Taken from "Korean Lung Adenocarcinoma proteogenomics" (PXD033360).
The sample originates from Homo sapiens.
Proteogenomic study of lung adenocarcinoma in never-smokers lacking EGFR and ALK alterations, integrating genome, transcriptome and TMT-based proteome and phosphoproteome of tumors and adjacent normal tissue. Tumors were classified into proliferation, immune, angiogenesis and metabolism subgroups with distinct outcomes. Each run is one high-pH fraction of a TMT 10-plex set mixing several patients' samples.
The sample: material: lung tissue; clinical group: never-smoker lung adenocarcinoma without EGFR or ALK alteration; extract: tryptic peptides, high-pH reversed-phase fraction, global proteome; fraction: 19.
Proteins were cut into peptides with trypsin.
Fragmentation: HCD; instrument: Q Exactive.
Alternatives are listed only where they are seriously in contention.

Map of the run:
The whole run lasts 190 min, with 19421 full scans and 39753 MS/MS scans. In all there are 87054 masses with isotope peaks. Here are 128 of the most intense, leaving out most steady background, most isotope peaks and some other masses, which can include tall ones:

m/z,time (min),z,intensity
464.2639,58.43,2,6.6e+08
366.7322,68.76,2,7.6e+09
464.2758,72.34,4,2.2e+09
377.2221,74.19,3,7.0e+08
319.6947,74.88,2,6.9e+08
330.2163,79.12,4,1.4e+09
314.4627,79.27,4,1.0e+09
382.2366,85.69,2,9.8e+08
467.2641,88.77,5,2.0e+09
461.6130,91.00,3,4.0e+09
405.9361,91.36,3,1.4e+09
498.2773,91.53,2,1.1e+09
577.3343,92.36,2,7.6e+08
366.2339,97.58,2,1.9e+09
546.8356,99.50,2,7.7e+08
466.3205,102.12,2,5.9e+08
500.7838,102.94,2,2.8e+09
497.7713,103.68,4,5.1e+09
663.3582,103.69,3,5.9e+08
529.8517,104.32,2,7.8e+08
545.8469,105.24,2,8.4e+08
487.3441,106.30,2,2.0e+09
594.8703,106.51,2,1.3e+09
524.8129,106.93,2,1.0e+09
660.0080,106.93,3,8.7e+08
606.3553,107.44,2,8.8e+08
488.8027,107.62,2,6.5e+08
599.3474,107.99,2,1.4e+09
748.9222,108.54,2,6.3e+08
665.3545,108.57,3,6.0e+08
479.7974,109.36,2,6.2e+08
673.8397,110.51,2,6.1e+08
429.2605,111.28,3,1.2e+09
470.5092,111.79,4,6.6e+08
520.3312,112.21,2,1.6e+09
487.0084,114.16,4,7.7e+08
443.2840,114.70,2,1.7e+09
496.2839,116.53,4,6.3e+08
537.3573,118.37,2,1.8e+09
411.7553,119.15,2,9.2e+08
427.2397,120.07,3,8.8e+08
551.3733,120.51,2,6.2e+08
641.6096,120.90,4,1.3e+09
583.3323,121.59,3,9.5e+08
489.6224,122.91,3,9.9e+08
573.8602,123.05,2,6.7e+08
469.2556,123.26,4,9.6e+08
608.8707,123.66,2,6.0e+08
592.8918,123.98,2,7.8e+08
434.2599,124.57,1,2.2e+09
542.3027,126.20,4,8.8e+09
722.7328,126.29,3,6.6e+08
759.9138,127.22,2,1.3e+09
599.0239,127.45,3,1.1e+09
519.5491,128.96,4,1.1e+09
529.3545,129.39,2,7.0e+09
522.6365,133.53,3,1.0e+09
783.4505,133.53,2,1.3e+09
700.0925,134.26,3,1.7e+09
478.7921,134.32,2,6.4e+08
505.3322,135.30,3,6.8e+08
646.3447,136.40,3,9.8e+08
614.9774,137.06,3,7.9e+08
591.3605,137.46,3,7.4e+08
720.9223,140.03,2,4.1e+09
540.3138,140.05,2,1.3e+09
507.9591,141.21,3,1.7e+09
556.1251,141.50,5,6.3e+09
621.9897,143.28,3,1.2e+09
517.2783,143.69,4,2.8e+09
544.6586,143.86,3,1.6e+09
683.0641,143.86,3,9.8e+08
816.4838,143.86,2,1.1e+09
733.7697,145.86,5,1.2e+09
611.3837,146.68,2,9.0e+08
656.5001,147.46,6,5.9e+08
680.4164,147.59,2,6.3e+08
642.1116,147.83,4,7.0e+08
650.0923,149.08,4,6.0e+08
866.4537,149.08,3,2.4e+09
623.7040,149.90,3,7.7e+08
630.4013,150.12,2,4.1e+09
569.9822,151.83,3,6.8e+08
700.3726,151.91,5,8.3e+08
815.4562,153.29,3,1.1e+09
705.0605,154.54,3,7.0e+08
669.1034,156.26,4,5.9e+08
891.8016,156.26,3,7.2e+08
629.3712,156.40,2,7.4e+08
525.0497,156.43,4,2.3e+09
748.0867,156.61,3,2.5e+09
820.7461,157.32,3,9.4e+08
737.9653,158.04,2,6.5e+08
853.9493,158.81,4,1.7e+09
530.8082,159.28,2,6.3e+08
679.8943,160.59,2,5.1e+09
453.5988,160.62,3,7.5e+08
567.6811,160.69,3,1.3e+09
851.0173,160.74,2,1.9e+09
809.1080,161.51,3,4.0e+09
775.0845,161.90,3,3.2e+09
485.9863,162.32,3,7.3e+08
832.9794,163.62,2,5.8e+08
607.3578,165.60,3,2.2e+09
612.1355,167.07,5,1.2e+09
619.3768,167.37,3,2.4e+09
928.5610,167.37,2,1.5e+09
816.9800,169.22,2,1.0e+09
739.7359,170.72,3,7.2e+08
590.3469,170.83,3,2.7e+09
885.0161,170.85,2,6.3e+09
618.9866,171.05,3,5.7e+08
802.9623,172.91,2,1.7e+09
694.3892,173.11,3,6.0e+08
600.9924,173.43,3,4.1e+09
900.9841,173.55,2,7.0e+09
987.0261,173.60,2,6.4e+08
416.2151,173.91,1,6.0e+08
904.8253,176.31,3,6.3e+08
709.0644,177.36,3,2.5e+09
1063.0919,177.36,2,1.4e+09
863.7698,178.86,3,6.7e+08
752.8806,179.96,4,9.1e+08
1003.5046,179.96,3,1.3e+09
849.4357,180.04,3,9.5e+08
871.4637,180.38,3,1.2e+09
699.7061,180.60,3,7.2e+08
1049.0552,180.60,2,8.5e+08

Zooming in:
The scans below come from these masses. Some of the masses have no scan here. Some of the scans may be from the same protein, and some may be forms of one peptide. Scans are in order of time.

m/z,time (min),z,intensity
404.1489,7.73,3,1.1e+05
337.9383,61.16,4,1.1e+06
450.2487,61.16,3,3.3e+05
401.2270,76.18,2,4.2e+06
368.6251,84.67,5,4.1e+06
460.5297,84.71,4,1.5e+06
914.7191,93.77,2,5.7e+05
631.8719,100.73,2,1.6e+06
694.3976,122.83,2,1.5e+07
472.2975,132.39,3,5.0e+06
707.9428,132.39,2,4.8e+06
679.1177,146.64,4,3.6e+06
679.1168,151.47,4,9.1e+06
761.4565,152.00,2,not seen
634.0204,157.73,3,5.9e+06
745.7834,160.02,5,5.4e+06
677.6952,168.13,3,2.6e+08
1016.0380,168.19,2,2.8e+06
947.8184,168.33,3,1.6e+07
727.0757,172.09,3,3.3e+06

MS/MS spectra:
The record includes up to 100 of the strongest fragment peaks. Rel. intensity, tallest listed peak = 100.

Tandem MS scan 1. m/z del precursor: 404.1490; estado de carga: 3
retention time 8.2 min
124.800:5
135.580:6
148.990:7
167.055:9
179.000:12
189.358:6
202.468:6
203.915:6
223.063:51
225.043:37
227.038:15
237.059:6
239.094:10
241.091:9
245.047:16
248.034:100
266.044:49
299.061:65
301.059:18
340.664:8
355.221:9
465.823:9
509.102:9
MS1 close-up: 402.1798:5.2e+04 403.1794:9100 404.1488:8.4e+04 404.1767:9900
Putative peptide: unassigned

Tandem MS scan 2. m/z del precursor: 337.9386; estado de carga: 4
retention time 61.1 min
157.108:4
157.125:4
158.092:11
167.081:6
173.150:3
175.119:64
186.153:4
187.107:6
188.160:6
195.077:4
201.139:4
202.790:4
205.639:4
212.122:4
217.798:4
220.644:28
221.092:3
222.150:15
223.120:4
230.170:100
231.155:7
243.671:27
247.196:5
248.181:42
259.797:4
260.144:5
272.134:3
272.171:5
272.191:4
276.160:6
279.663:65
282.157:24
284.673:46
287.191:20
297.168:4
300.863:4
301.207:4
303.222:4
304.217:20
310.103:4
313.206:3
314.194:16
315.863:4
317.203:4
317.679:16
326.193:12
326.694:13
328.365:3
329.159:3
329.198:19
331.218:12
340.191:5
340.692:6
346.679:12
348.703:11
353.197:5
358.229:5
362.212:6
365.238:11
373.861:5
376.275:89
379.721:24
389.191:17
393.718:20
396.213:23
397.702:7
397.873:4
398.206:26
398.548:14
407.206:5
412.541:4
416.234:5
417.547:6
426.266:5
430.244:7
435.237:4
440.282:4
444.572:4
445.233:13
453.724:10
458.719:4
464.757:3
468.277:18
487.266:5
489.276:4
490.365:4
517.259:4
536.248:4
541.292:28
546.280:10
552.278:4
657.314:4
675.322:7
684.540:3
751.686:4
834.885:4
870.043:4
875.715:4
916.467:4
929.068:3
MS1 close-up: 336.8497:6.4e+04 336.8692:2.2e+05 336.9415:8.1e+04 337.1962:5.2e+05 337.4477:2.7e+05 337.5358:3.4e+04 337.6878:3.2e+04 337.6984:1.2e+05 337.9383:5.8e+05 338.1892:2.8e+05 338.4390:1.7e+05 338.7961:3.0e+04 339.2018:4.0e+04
Putative peptide: (+229.16)-GRDVETMRR
Confidence: very strong
Fragment annotation: 157.108 y1-H2O | 158.092 y1-NH3 | 175.119 y1 | 222.150 b2^2+ | 223.120 y3-NH3^2+ | 230.170 whole tag | 279.663 b3^2+ | 282.157 y4^2+ | 287.191 b1 | 313.206 y2-H2O | 314.194 y2-NH3 | 329.198 b4^2+ | 331.218 y2 | 346.679 y5^2+ | 393.718 b5^2+ | 396.213 y6^2+ | 426.266 b2-NH3 | 435.237 b6-H2O^2+ | 445.233 y3-NH3 | 453.724 y7^2+ | 541.292 b3-NH3 | 546.280 y4-NH3 | 675.322 y5-NH3

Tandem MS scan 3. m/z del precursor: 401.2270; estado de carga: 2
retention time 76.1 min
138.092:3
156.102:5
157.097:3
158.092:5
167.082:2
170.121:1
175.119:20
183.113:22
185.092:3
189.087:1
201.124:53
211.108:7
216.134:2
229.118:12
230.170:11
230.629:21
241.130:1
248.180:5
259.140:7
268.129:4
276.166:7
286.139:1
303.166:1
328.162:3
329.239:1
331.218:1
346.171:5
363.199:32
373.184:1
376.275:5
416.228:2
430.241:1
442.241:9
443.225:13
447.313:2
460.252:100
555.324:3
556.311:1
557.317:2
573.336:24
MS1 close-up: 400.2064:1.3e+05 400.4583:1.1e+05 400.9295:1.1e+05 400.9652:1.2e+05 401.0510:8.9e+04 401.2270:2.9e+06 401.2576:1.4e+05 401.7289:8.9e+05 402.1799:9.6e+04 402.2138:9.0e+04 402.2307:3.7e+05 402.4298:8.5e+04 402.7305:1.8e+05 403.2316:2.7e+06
Putative peptide: (+42.01)-SVLTSPR
Confidence: very weak
Fragment annotation: 157.097 int. SP-CO | 158.092 y1-NH3 | 167.082 int. SP-H2O | 175.119 y1 | 185.092 int. SP | 189.087 int. TS | 201.124 a2 | 211.108 b2-H2O | 229.118 b2 | 230.629 y4^2+ | 268.129 int. TSP-H2O | 286.139 int. TSP | 442.241 y4-H2O | 443.225 y4-NH3 | 460.252 y4 | 555.324 y5-H2O | 556.311 y5-NH3 | 573.336 y5

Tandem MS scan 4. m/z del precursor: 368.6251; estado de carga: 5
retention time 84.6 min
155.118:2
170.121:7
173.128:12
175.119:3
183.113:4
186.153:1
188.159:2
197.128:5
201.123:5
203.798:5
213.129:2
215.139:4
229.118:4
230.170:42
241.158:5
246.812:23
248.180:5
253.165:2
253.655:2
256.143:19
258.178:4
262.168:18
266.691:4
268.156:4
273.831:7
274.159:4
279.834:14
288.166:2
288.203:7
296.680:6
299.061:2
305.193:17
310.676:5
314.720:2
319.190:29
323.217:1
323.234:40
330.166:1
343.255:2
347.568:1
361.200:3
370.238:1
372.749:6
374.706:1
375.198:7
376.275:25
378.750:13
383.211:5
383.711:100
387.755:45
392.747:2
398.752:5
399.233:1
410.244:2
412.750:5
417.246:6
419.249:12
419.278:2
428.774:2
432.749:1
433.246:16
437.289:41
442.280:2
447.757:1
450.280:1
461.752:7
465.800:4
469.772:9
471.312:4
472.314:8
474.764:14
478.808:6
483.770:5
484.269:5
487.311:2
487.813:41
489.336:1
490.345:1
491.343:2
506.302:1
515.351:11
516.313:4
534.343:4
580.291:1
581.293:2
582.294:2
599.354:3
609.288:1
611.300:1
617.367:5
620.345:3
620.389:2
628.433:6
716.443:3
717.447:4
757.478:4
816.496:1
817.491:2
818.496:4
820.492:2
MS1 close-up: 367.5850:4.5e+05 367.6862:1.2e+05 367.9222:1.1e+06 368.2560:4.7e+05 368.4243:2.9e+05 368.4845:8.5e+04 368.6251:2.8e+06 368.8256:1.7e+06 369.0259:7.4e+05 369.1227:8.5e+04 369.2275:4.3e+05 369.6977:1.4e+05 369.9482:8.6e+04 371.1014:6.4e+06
Putative peptide: (+229.16)-HRNEVTVELRK(+229.16)
Confidence: very strong
Fragment annotation: 173.128 int. VT-CO | 183.113 int. VT-H2O | 201.123 int. VT | 213.129 b3^3+ | 229.118 int. EV | 230.170 whole tag | 253.165 b2-H2O^2+ | 253.655 b2-NH3^2+ | 256.143 b4^3+ | 258.178 y2-NH3^2+ | 262.168 b2^2+ | 266.691 y2^2+ | 310.676 b3-NH3^2+ | 314.720 y3-NH3^2+ | 319.190 b3^2+ | 323.234 y3^2+ | 330.166 int. EVT | 374.706 b4-H2O^2+ | 375.198 b4-NH3^2+ | 376.275 y1 | 378.750 y4-H2O^2+ | 383.711 b4^2+ | 387.755 y4^2+ | 399.233 int. ELR | 428.774 y5-NH3^2+ | 433.246 b5^2+ | 437.289 y5^2+ | 474.764 b6-H2O^2+ | 478.808 y6-H2O^2+ | 483.770 b6^2+ | 484.269 b6^2+ 13C | 487.813 y6^2+ | 506.302 b2-NH3 | 515.351 y2-NH3 | 620.345 b3-NH3 | 628.433 y3-NH3 | 757.478 y4-NH3

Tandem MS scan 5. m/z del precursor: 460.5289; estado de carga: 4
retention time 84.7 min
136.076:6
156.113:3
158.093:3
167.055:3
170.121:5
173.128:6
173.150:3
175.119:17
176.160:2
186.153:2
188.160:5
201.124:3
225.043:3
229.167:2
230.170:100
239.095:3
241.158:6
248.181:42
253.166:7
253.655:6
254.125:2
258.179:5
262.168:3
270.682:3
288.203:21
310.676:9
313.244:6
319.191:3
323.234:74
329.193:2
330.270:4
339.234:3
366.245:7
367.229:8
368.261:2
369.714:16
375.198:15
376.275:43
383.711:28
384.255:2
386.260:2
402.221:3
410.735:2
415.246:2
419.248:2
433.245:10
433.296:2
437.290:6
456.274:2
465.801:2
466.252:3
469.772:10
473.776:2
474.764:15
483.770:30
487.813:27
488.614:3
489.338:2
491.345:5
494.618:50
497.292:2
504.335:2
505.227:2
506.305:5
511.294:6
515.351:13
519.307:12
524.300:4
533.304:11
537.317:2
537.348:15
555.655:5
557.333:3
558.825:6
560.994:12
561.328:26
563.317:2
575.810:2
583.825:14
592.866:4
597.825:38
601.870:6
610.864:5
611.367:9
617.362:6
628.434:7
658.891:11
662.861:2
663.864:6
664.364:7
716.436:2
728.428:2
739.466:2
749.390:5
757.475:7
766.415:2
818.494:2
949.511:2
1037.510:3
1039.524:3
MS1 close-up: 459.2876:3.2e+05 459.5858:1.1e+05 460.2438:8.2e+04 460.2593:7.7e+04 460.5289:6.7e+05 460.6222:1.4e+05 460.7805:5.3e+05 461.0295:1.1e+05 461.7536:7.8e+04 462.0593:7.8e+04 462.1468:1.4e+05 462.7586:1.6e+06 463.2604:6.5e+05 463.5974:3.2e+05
Same neutral mass as scan 4, in a different charge state and at about the same time. The peaks in common include that scan's b3^2+, b4^2+, b5^2+, b6^2+, y1, y3^2+, y5^2+ and y6^2+.
Putative peptide: (+229.16)-HRNEVTVELRK(+229.16)
Confidence: very strong
Fragment annotation: 173.128 int. VT-CO | 201.124 int. VT | 230.170 whole tag | 253.166 b2-H2O^2+ | 253.655 b2-NH3^2+ | 258.179 y2-NH3^2+ | 262.168 b2^2+ | 310.676 b3-NH3^2+ | 319.191 b3^2+ | 323.234 y3^2+ | 339.234 a1 | 367.229 b1 | 375.198 b4-NH3^2+ | 376.275 y1 | 383.711 b4^2+ | 433.245 b5^2+ | 437.290 y5^2+ | 456.274 prec-NH3^4+ | 474.764 b6-H2O^2+ | 483.770 b6^2+ | 487.813 y6^2+ | 488.614 b10^3+ | 506.305 b2-NH3 | 515.351 y2-NH3 | 524.300 b7-H2O^2+ | 533.304 b7^2+ | 537.348 y7^2+ | 592.866 y8-H2O^2+ | 597.825 b8^2+ | 601.870 y8^2+ | 628.434 y3-NH3 | 658.891 y9^2+ | 728.428 y10-NH3^2+ | 749.390 b4-NH3 | 757.475 y4-NH3 | 766.415 b4 | 949.511 b6-NH3

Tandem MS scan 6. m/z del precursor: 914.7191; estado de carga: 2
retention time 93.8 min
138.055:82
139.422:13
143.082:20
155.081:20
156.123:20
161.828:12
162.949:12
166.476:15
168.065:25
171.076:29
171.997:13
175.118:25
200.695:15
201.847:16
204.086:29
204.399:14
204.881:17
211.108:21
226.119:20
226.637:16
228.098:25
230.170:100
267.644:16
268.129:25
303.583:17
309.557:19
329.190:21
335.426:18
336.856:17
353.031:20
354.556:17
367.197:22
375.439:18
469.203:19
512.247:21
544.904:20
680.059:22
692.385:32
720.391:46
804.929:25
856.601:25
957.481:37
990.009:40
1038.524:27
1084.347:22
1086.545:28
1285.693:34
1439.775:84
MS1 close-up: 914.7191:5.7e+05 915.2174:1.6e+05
Putative peptide: not identified

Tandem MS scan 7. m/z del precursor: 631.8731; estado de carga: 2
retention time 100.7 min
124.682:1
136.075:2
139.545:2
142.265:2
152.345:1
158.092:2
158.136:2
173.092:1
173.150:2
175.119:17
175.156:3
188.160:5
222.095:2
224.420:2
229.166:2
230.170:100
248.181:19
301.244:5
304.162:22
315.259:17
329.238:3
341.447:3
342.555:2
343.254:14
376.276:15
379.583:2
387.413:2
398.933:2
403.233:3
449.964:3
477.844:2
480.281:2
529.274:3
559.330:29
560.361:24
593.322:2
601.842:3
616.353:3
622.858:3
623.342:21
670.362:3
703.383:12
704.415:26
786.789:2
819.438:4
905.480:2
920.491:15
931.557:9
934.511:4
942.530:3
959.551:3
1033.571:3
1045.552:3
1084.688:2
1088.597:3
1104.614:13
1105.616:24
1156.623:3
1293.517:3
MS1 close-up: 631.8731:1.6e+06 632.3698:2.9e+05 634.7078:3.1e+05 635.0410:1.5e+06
Putative peptide: (+229.16)-ITDGSPSK(+229.16)
Confidence: very strong
Fragment annotation: 230.170 whole tag | 315.259 a1 | 343.254 b1 | 376.276 y1 | 559.330 b3 | 560.361 y3 | 616.353 b4 | 703.383 b5 | 704.415 y5 | 819.438 y6 | 920.491 y7

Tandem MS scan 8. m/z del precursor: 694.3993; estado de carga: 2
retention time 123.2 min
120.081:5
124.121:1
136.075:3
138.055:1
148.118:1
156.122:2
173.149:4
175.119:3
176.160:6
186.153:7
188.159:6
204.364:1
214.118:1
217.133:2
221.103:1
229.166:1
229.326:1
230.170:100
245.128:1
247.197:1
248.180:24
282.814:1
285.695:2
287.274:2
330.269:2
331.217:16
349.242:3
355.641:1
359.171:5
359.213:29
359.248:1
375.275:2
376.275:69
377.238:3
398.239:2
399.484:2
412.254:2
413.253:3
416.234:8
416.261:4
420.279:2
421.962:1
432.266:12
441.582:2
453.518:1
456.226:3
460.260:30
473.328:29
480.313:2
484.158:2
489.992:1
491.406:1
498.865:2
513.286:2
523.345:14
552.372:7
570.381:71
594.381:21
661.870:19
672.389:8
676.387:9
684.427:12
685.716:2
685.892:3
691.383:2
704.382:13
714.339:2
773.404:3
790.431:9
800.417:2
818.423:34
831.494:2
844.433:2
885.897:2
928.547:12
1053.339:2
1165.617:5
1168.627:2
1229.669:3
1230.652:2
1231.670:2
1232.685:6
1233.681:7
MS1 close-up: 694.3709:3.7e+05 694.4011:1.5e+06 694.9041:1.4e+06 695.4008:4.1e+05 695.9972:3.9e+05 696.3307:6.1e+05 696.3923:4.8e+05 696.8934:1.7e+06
Putative peptide: (+229.16)-ETPFNPPK(+229.16)
Confidence: strong
Fragment annotation: 120.081 Imm-F | 217.133 int. PF-CO | 230.170 whole tag | 245.128 int. PF | 331.217 a1 | 359.171 int. PFN | 359.213 b1 | 359.248 y1-NH3 | 376.275 y1 | 432.266 a2 | 456.226 int. PFNP | 460.260 b2 | 473.328 y2 | 552.372 y3-H2O | 570.381 y3 | 676.387 a4 | 684.427 y4 | 685.892 prec-NH3^2+ | 704.382 b4 | 790.431 a5 | 800.417 b5-H2O | 818.423 b5 | 831.494 y5 | 928.547 y6

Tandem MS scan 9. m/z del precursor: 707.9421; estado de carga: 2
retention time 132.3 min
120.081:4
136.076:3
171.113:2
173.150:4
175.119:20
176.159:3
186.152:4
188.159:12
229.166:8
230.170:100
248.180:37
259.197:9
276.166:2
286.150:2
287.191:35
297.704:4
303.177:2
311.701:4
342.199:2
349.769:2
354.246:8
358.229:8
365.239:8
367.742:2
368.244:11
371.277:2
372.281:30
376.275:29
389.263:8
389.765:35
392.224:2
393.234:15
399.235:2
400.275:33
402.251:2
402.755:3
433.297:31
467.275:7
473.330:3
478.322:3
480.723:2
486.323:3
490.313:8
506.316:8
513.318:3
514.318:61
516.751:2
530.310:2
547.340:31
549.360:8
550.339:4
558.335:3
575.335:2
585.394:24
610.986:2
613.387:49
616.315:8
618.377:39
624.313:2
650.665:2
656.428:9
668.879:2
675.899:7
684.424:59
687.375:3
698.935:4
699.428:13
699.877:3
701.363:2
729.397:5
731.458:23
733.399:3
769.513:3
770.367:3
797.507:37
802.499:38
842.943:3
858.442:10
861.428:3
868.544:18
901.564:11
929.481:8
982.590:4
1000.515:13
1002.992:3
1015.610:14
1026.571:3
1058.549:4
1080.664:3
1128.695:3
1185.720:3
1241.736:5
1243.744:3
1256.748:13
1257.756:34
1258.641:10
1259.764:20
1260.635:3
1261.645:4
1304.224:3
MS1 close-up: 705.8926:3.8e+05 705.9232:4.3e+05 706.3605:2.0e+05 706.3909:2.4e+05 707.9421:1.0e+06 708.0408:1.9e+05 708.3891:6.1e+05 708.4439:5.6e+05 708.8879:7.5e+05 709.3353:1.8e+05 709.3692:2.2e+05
Putative peptide: (+229.16)-GINVALANGK(+229.16)
Confidence: very strong
Fragment annotation: 171.113 int. VA | 230.170 whole tag | 259.197 a1 | 287.191 b1 | 372.281 a2 | 376.275 y1 | 400.275 b2 | 433.297 y2 | 486.323 a3 | 514.318 b3 | 530.310 y3-NH3 | 547.340 y3 | 585.394 a4 | 613.387 b4 | 618.377 y4 | 656.428 a5 | 684.424 b5 | 698.935 prec-H2O^2+ | 699.428 prec-NH3^2+ | 731.458 y5 | 769.513 a6 | 797.507 b6 | 802.499 y6 | 868.544 b7 | 901.564 y7 | 982.590 b8 | 1015.610 y8 | 1128.695 y9
Another precursor seems to contribute: (+229.16)-QEELEAALQR/2 at m/z 708.39, with 175.119 y1 | 303.177 y2 | 558.335 y5 | 616.315 b3 | 687.375 y6 | 729.397 b4 | 858.442 b5 | 929.481 b6 | 1000.515 b7 | 1058.549 y9

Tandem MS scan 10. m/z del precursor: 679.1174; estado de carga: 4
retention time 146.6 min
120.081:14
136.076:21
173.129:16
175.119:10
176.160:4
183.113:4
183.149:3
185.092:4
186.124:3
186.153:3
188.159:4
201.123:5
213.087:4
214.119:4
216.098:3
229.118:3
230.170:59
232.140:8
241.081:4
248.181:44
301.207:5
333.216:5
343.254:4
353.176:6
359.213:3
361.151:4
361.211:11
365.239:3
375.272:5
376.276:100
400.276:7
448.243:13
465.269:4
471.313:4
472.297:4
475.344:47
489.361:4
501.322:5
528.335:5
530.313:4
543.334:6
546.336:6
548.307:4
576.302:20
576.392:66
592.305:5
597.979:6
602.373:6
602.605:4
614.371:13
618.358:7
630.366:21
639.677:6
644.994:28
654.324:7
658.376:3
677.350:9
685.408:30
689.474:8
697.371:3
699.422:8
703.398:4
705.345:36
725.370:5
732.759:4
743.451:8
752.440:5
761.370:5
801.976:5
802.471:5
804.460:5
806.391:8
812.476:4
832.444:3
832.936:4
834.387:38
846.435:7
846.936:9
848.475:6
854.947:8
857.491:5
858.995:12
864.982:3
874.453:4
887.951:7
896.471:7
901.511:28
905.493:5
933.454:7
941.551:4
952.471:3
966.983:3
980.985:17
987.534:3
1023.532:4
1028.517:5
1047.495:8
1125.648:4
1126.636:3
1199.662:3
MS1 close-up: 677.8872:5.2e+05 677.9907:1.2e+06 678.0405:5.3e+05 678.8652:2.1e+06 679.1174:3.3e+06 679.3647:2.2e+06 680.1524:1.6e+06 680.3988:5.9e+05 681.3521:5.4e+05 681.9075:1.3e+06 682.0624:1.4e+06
Putative peptide: (+229.16)-MSQEEVNVFRLEM(+15.99)EGITVK(+229.16)
Confidence: strong
Fragment annotation: 120.081 Imm-F | 230.170 whole tag | 333.216 a1 | 361.211 b1 | 365.239 y5-NH3^2+ | 376.276 y1 | 448.243 b2 | 475.344 y2 | 548.307 a3 | 576.302 b3 | 576.392 y3 | 677.350 a4 | 689.474 y4 | 705.345 b4 | 725.370 b10^2+ | 806.391 a5 | 834.387 b5 | 846.435 b12^2+ | 846.936 b12^2+ 13C | 933.454 b6 | 1047.495 b7

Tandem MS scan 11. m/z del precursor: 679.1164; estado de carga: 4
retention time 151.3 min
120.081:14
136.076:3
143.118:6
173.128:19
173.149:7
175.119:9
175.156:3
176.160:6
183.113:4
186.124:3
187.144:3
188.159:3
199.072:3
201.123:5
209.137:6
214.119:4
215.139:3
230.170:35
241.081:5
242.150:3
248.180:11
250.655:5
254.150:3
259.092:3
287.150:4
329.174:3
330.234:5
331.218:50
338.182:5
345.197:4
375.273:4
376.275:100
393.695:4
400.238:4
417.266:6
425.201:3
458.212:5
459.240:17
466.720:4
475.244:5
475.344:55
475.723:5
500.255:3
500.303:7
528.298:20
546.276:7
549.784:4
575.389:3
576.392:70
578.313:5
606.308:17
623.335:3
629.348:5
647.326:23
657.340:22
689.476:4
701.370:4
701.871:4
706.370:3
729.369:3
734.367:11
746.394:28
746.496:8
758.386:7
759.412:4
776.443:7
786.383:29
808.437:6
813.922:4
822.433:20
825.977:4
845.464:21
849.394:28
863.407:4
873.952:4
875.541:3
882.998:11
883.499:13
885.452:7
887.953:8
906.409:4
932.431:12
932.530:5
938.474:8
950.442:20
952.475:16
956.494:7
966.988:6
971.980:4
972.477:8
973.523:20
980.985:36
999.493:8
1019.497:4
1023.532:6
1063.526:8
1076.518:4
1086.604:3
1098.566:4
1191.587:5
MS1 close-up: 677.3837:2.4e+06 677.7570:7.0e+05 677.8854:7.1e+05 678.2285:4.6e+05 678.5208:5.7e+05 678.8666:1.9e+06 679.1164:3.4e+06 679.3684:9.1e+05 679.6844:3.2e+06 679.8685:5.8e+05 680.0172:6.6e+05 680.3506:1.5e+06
Same precursor as scan 10, but 5 min later. A modification may sit on another residue here, which would move the fragments between the two sites. Shared peaks include that scan's y1, y2, y3 and y4.
Putative peptide: (+229.16)-M(+15.99)SQEEVNVFRLEMEGITVK(+229.16)
Confidence: strong
Fragment annotation: 120.081 Imm-F | 230.170 whole tag | 376.275 y1 | 400.238 b2-CH4SO | 475.344 y2 | 528.298 b3-CH4SO | 576.392 y3 | 657.340 b4-CH4SO | 689.476 y4 | 746.496 y5 | 776.443 y11^2+ | 786.383 b5-CH4SO | 825.977 y12^2+ | 875.541 y6 | 882.998 y13^2+ | 883.499 y13^2+ 13C | 885.452 b6-CH4SO | 932.431 b6-NH3 | 932.530 y14^2+ | 999.493 b7-CH4SO | 1098.566 b8-CH4SO

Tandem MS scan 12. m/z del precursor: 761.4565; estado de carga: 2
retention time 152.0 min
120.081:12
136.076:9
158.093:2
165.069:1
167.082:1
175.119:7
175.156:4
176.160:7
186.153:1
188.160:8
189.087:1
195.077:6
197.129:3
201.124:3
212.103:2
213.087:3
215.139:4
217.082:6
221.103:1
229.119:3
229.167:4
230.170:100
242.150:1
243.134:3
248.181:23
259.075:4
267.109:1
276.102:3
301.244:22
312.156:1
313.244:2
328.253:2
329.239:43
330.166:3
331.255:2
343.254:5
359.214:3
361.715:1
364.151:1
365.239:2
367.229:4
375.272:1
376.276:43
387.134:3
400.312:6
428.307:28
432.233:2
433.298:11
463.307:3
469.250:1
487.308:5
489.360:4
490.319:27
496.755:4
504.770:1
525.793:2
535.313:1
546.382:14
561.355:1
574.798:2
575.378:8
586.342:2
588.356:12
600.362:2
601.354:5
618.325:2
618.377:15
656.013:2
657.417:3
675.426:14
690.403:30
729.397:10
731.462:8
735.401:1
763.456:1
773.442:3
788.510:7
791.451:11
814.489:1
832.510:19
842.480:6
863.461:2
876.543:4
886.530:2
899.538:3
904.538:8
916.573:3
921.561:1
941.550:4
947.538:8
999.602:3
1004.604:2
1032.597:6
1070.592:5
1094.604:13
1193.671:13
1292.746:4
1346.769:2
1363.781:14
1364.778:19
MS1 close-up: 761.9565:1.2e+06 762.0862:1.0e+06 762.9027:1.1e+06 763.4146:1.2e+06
Putative peptide: (+229.16)-VVFN(+0.98)TLQGGK(+229.16)
Confidence: very strong
Fragment annotation: 120.081 Imm-F | 189.087 int. N(+0.98)T-CO | 197.129 int. TL-H2O | 215.139 int. TL | 217.082 int. N(+0.98)T | 230.170 whole tag | 242.150 int. LQ | 301.244 a1 | 312.156 int. N(+0.98)TL-H2O | 329.239 b1 | 330.166 int. N(+0.98)TL | 364.151 int. FN(+0.98)T | 376.276 y1 | 400.312 a2 | 428.307 b2 | 433.298 y2 | 490.319 y3 | 575.378 b3 | 601.354 y4-NH3 | 618.377 y4 | 690.403 b4 | 731.462 y5 | 763.456 a5 | 773.442 b5-H2O | 791.451 b5 | 832.510 y6 | 876.543 a6 | 886.530 b6-H2O | 904.538 b6 | 947.538 y7 | 1004.604 a7 | 1032.597 b7 | 1094.604 y8 | 1193.671 y9

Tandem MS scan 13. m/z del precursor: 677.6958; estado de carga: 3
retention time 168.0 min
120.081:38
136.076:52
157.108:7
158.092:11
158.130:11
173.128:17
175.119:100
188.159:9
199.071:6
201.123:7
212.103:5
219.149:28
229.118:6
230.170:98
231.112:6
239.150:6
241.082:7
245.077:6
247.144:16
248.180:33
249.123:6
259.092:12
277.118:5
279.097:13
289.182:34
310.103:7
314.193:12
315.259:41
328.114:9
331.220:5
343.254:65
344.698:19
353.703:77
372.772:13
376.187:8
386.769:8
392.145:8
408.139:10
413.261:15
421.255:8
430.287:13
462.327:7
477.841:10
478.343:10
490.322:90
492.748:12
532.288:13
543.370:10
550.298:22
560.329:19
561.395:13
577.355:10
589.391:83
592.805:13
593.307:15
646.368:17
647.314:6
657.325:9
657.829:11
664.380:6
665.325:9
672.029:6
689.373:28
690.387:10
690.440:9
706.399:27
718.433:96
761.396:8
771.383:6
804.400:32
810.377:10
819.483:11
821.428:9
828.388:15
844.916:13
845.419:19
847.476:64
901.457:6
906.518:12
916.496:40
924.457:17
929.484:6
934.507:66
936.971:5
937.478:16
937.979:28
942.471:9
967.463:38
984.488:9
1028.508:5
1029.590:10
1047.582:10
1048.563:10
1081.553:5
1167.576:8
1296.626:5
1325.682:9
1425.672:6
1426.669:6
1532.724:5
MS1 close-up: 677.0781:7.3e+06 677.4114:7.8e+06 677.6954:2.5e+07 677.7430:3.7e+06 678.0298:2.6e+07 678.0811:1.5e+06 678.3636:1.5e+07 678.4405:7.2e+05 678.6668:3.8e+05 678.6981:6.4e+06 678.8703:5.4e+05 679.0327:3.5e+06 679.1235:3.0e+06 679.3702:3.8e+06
Putative peptide: (+229.16)-IFVEESIYDEFVRR
Confidence: very strong
Fragment annotation: 120.081 Imm-F | 136.076 Imm-Y | 157.108 y1-H2O | 158.092 y1-NH3 | 173.128 int. SI-CO | 175.119 y1 | 201.123 int. SI | 219.149 int. FV-CO | 229.118 int. VE | 230.170 whole tag | 241.082 int. EE-H2O | 245.077 int. DE | 247.144 int. FV | 249.123 int. EF-CO | 259.092 int. EE | 277.118 int. EF | 279.097 int. YD | 289.182 y4^2+ | 314.193 y2-NH3 | 315.259 a1 | 331.220 y2 | 343.254 b1 | 344.698 y5-H2O^2+ | 353.703 y5^2+ | 376.187 int. FVE | 392.145 int. DEF | 408.139 int. YDE | 413.261 y3-NH3 | 430.287 y3 | 462.327 a2 | 490.322 b2 | 492.748 y7^2+ | 532.288 int. EFVR | 560.329 y4-NH3 | 561.395 a3 | 577.355 y4 | 589.391 b3 | 592.805 y9^2+ | 593.307 y9^2+ 13C | 657.325 y10^2+ | 657.829 y10^2+ 13C | 689.373 y5-NH3 | 690.440 a4 | 706.399 y5 | 718.433 b4 | 771.383 y12^2+ | 804.400 y6-NH3 | 819.483 a5 | 821.428 y6 | 844.916 y13^2+ | 845.419 y13^2+ 13C | 847.476 b5 | 906.518 a6 | 916.496 b6-H2O | 934.507 b6 | 967.463 y7-NH3 | 984.488 y7 | 1029.590 b7-H2O | 1047.582 b7 | 1167.576 y9-NH3 | 1296.626 y10-NH3 | 1325.682 b9 | 1425.672 y11-NH3 | 1426.669 y11-NH3 13C

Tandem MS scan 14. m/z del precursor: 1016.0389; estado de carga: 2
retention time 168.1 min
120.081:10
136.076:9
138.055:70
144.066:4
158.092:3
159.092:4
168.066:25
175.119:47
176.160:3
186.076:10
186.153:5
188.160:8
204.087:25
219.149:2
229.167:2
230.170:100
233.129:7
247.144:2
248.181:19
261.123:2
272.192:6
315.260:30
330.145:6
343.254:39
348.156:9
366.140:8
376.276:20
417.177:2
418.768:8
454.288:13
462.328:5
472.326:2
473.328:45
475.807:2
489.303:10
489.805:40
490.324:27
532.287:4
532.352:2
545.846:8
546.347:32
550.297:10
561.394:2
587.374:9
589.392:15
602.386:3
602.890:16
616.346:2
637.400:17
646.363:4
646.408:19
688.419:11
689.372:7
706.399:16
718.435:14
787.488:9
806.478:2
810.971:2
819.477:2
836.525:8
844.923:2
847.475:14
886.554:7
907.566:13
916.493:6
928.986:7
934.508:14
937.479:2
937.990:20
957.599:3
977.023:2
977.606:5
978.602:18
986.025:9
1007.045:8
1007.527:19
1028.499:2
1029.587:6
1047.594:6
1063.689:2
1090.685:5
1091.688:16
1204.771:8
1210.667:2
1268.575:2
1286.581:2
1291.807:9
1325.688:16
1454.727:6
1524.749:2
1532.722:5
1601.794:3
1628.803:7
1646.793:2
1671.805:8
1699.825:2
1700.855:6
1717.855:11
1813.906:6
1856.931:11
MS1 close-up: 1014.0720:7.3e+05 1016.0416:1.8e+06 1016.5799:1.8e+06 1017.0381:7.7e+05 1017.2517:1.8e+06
Same neutral mass as scan 13, in a different charge state and at about the same time. Shared peaks include scan 13's b4, b5, b6, b7, b9, y1, y5 and y13^2+.
Putative peptide: (+229.16)-IFVEESIYDEFVRR
Confidence: very strong
Fragment annotation: 120.081 Imm-F | 136.076 Imm-Y | 158.092 y1-NH3 | 175.119 y1 | 230.170 whole tag | 315.260 a1 | 343.254 b1 | 462.328 a2 | 490.324 b2 | 532.287 int. EFVR | 561.394 a3 | 589.392 b3 | 689.372 y5-NH3 | 706.399 y5 | 718.435 b4 | 819.477 a5 | 844.923 y13^2+ | 847.475 b5 | 916.493 b6-H2O | 928.986 b13^2+ | 934.508 b6 | 1007.045 prec-H2O^2+ | 1007.527 prec-NH3^2+ | 1029.587 b7-H2O | 1047.594 b7 | 1210.667 b8 | 1325.688 b9 | 1454.727 b10 | 1601.794 b11 | 1671.805 y13-NH3 | 1700.855 b12

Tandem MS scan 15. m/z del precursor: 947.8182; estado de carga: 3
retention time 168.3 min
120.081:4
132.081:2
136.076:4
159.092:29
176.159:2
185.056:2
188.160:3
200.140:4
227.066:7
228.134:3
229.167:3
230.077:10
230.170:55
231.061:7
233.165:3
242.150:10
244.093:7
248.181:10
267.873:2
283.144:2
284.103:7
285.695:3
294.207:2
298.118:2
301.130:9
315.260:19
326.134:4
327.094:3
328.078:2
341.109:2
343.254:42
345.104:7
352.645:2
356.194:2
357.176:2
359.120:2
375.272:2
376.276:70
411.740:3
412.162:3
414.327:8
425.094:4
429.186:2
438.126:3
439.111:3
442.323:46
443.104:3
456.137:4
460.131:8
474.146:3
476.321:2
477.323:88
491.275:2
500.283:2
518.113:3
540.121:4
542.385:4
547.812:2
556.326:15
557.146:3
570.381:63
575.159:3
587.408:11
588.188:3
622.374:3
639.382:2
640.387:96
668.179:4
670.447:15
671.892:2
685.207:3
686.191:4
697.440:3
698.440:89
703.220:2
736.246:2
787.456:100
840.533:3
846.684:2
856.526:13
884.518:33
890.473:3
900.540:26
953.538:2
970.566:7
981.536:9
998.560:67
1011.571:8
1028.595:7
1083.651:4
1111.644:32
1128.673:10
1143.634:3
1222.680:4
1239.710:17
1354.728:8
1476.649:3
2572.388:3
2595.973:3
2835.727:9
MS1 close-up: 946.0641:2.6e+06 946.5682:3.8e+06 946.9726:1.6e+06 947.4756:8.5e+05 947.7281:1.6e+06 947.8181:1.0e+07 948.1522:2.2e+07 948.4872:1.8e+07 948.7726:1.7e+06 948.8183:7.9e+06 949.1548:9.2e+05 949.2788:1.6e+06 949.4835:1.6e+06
Putative peptide: (+229.16)-IVQQWNLQDNDDDQLFYTK(+229.16)
Confidence: very strong
Fragment annotation: 120.081 Imm-F | 136.076 Imm-Y | 159.092 Imm-W | 200.140 int. VQ-CO | 228.134 int. VQ | 230.077 int. DN | 230.170 whole tag | 231.061 int. DD | 242.150 int. LQ | 244.093 int. QD | 301.130 int. WN | 315.260 a1 | 343.254 b1 | 345.104 int. DND | 356.194 int. VQQ | 357.176 int. LQD | 359.120 int. DDQ | 376.276 y1 | 414.327 a2 | 429.186 int. QWN | 442.323 b2 | 460.131 int. DNDD | 474.146 int. DDDQ | 477.323 y2 | 542.385 a3 | 570.381 b3 | 622.374 y3-H2O | 640.387 y3 | 670.447 a4 | 698.440 b4 | 787.456 y4 | 856.526 a5 | 884.518 b5 | 900.540 y5 | 970.566 a6 | 981.536 b6-NH3 | 998.560 b6 | 1011.571 y6-NH3 | 1028.595 y6 | 1083.651 a7 | 1111.644 b7 | 1143.634 y7 | 1222.680 b8-NH3 | 1239.710 b8 | 1354.728 b9

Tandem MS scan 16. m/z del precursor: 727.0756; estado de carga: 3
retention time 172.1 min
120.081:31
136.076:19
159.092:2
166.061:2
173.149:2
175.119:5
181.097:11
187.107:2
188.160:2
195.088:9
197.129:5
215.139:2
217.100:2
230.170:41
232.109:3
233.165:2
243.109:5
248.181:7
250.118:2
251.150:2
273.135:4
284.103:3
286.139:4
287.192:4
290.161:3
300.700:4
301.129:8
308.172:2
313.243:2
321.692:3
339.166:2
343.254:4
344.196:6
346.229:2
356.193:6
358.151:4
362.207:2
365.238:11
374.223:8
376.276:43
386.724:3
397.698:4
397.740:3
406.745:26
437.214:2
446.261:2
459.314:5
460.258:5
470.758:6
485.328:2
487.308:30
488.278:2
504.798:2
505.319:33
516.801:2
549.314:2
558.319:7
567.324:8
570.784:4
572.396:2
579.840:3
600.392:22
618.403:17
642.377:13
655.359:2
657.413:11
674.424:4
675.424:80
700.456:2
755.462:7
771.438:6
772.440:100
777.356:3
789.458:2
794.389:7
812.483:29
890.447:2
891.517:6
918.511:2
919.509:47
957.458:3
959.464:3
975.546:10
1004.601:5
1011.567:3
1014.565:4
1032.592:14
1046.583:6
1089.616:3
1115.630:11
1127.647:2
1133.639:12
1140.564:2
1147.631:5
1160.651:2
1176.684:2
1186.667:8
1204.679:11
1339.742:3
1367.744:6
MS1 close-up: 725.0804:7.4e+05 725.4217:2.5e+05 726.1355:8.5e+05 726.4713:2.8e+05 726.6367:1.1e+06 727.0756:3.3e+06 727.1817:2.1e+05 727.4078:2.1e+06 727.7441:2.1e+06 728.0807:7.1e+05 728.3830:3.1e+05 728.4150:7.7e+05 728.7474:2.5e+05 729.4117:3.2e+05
Putative peptide: (+229.16)-GSLLGDFLTAYHGLEK(+229.16)
Confidence: very strong
Fragment annotation: 120.081 Imm-F | 136.076 Imm-Y | 195.088 int. HG | 197.129 int. LT-H2O | 215.139 int. LT | 230.170 whole tag | 273.135 int. YH-CO | 286.139 int. LGD | 287.192 b1 | 300.700 y3-H2O^2+ | 301.129 int. YH | 308.172 int. HGL | 344.196 int. FLT-H2O | 346.229 a2 | 358.151 int. YHG | 362.207 int. FLT | 374.223 b2 | 376.276 y1 | 397.740 y5-H2O^2+ | 406.745 y5^2+ | 437.214 int. HGLE | 459.314 a3 | 487.308 b3 | 488.278 y6^2+ | 505.319 y2 | 572.396 a4 | 600.392 b4 | 618.403 y3 | 657.413 b5 | 675.424 y4 | 772.440 b6 | 812.483 y5 | 891.517 a7 | 919.509 b7 | 975.546 y6 | 1004.601 a8 | 1032.592 b8 | 1046.583 y7 | 1115.630 b9-H2O | 1133.639 b9 | 1147.631 y8 | 1176.684 a10 | 1186.667 b10-H2O | 1204.679 b10 | 1339.742 a11 | 1367.744 b11

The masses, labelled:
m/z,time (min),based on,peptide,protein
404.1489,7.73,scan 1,unassigned,-
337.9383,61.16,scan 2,(+229.16)-GRDVETMRR,KPNA3
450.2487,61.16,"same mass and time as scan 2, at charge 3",(+229.16)-GRDVETMRR,KPNA3
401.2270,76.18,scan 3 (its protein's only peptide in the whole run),(+42.01)-SVLTSPR (only a guess),"CFAP61, if the peptide is right (rests on one peptide)"
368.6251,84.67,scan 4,(+229.16)-HRNEVTVELRK(+229.16),KPNA3
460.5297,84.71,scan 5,(+229.16)-HRNEVTVELRK(+229.16),KPNA3
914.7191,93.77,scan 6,unassigned,-
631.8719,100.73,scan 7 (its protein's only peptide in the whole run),(+229.16)-ITDGSPSK(+229.16),STAG1 (rests on one peptide)
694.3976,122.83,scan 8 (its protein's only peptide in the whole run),(+229.16)-ETPFNPPK(+229.16),PARN (rests on one peptide)
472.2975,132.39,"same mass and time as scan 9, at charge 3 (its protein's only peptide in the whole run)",(+229.16)-GINVALANGK(+229.16),FAM3C (rests on one peptide)
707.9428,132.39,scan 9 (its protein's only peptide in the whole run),(+229.16)-GINVALANGK(+229.16),FAM3C (rests on one peptide)
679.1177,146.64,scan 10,(+229.16)-MSQEEVNVFRLEM(+15.99)EGITVK(+229.16),DDX46
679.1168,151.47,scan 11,(+229.16)-M(+15.99)SQEEVNVFRLEMEGITVK(+229.16),DDX46
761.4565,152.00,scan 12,(+229.16)-VVFN(+0.98)TLQGGK(+229.16),LGALS4
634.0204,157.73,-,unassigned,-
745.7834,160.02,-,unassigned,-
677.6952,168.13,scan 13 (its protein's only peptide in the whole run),(+229.16)-IFVEESIYDEFVRR,ALDH1A1 (rests on one peptide)
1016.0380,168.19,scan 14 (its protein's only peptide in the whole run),(+229.16)-IFVEESIYDEFVRR,ALDH1A1 (rests on one peptide)
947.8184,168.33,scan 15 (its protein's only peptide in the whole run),(+229.16)-IVQQWNLQDNDDDQLFYTK(+229.16),PLOD2 (rests on one peptide)
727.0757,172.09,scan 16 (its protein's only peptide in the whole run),(+229.16)-GSLLGDFLTAYHGLEK(+229.16),TRIM56 (rests on one peptide)

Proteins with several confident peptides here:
- Scans 2, 4 and 5: 2 peptides of Importin subunit alpha-4 (KPNA3, O00505). These scans cover residues 19-38 of its 521 residues.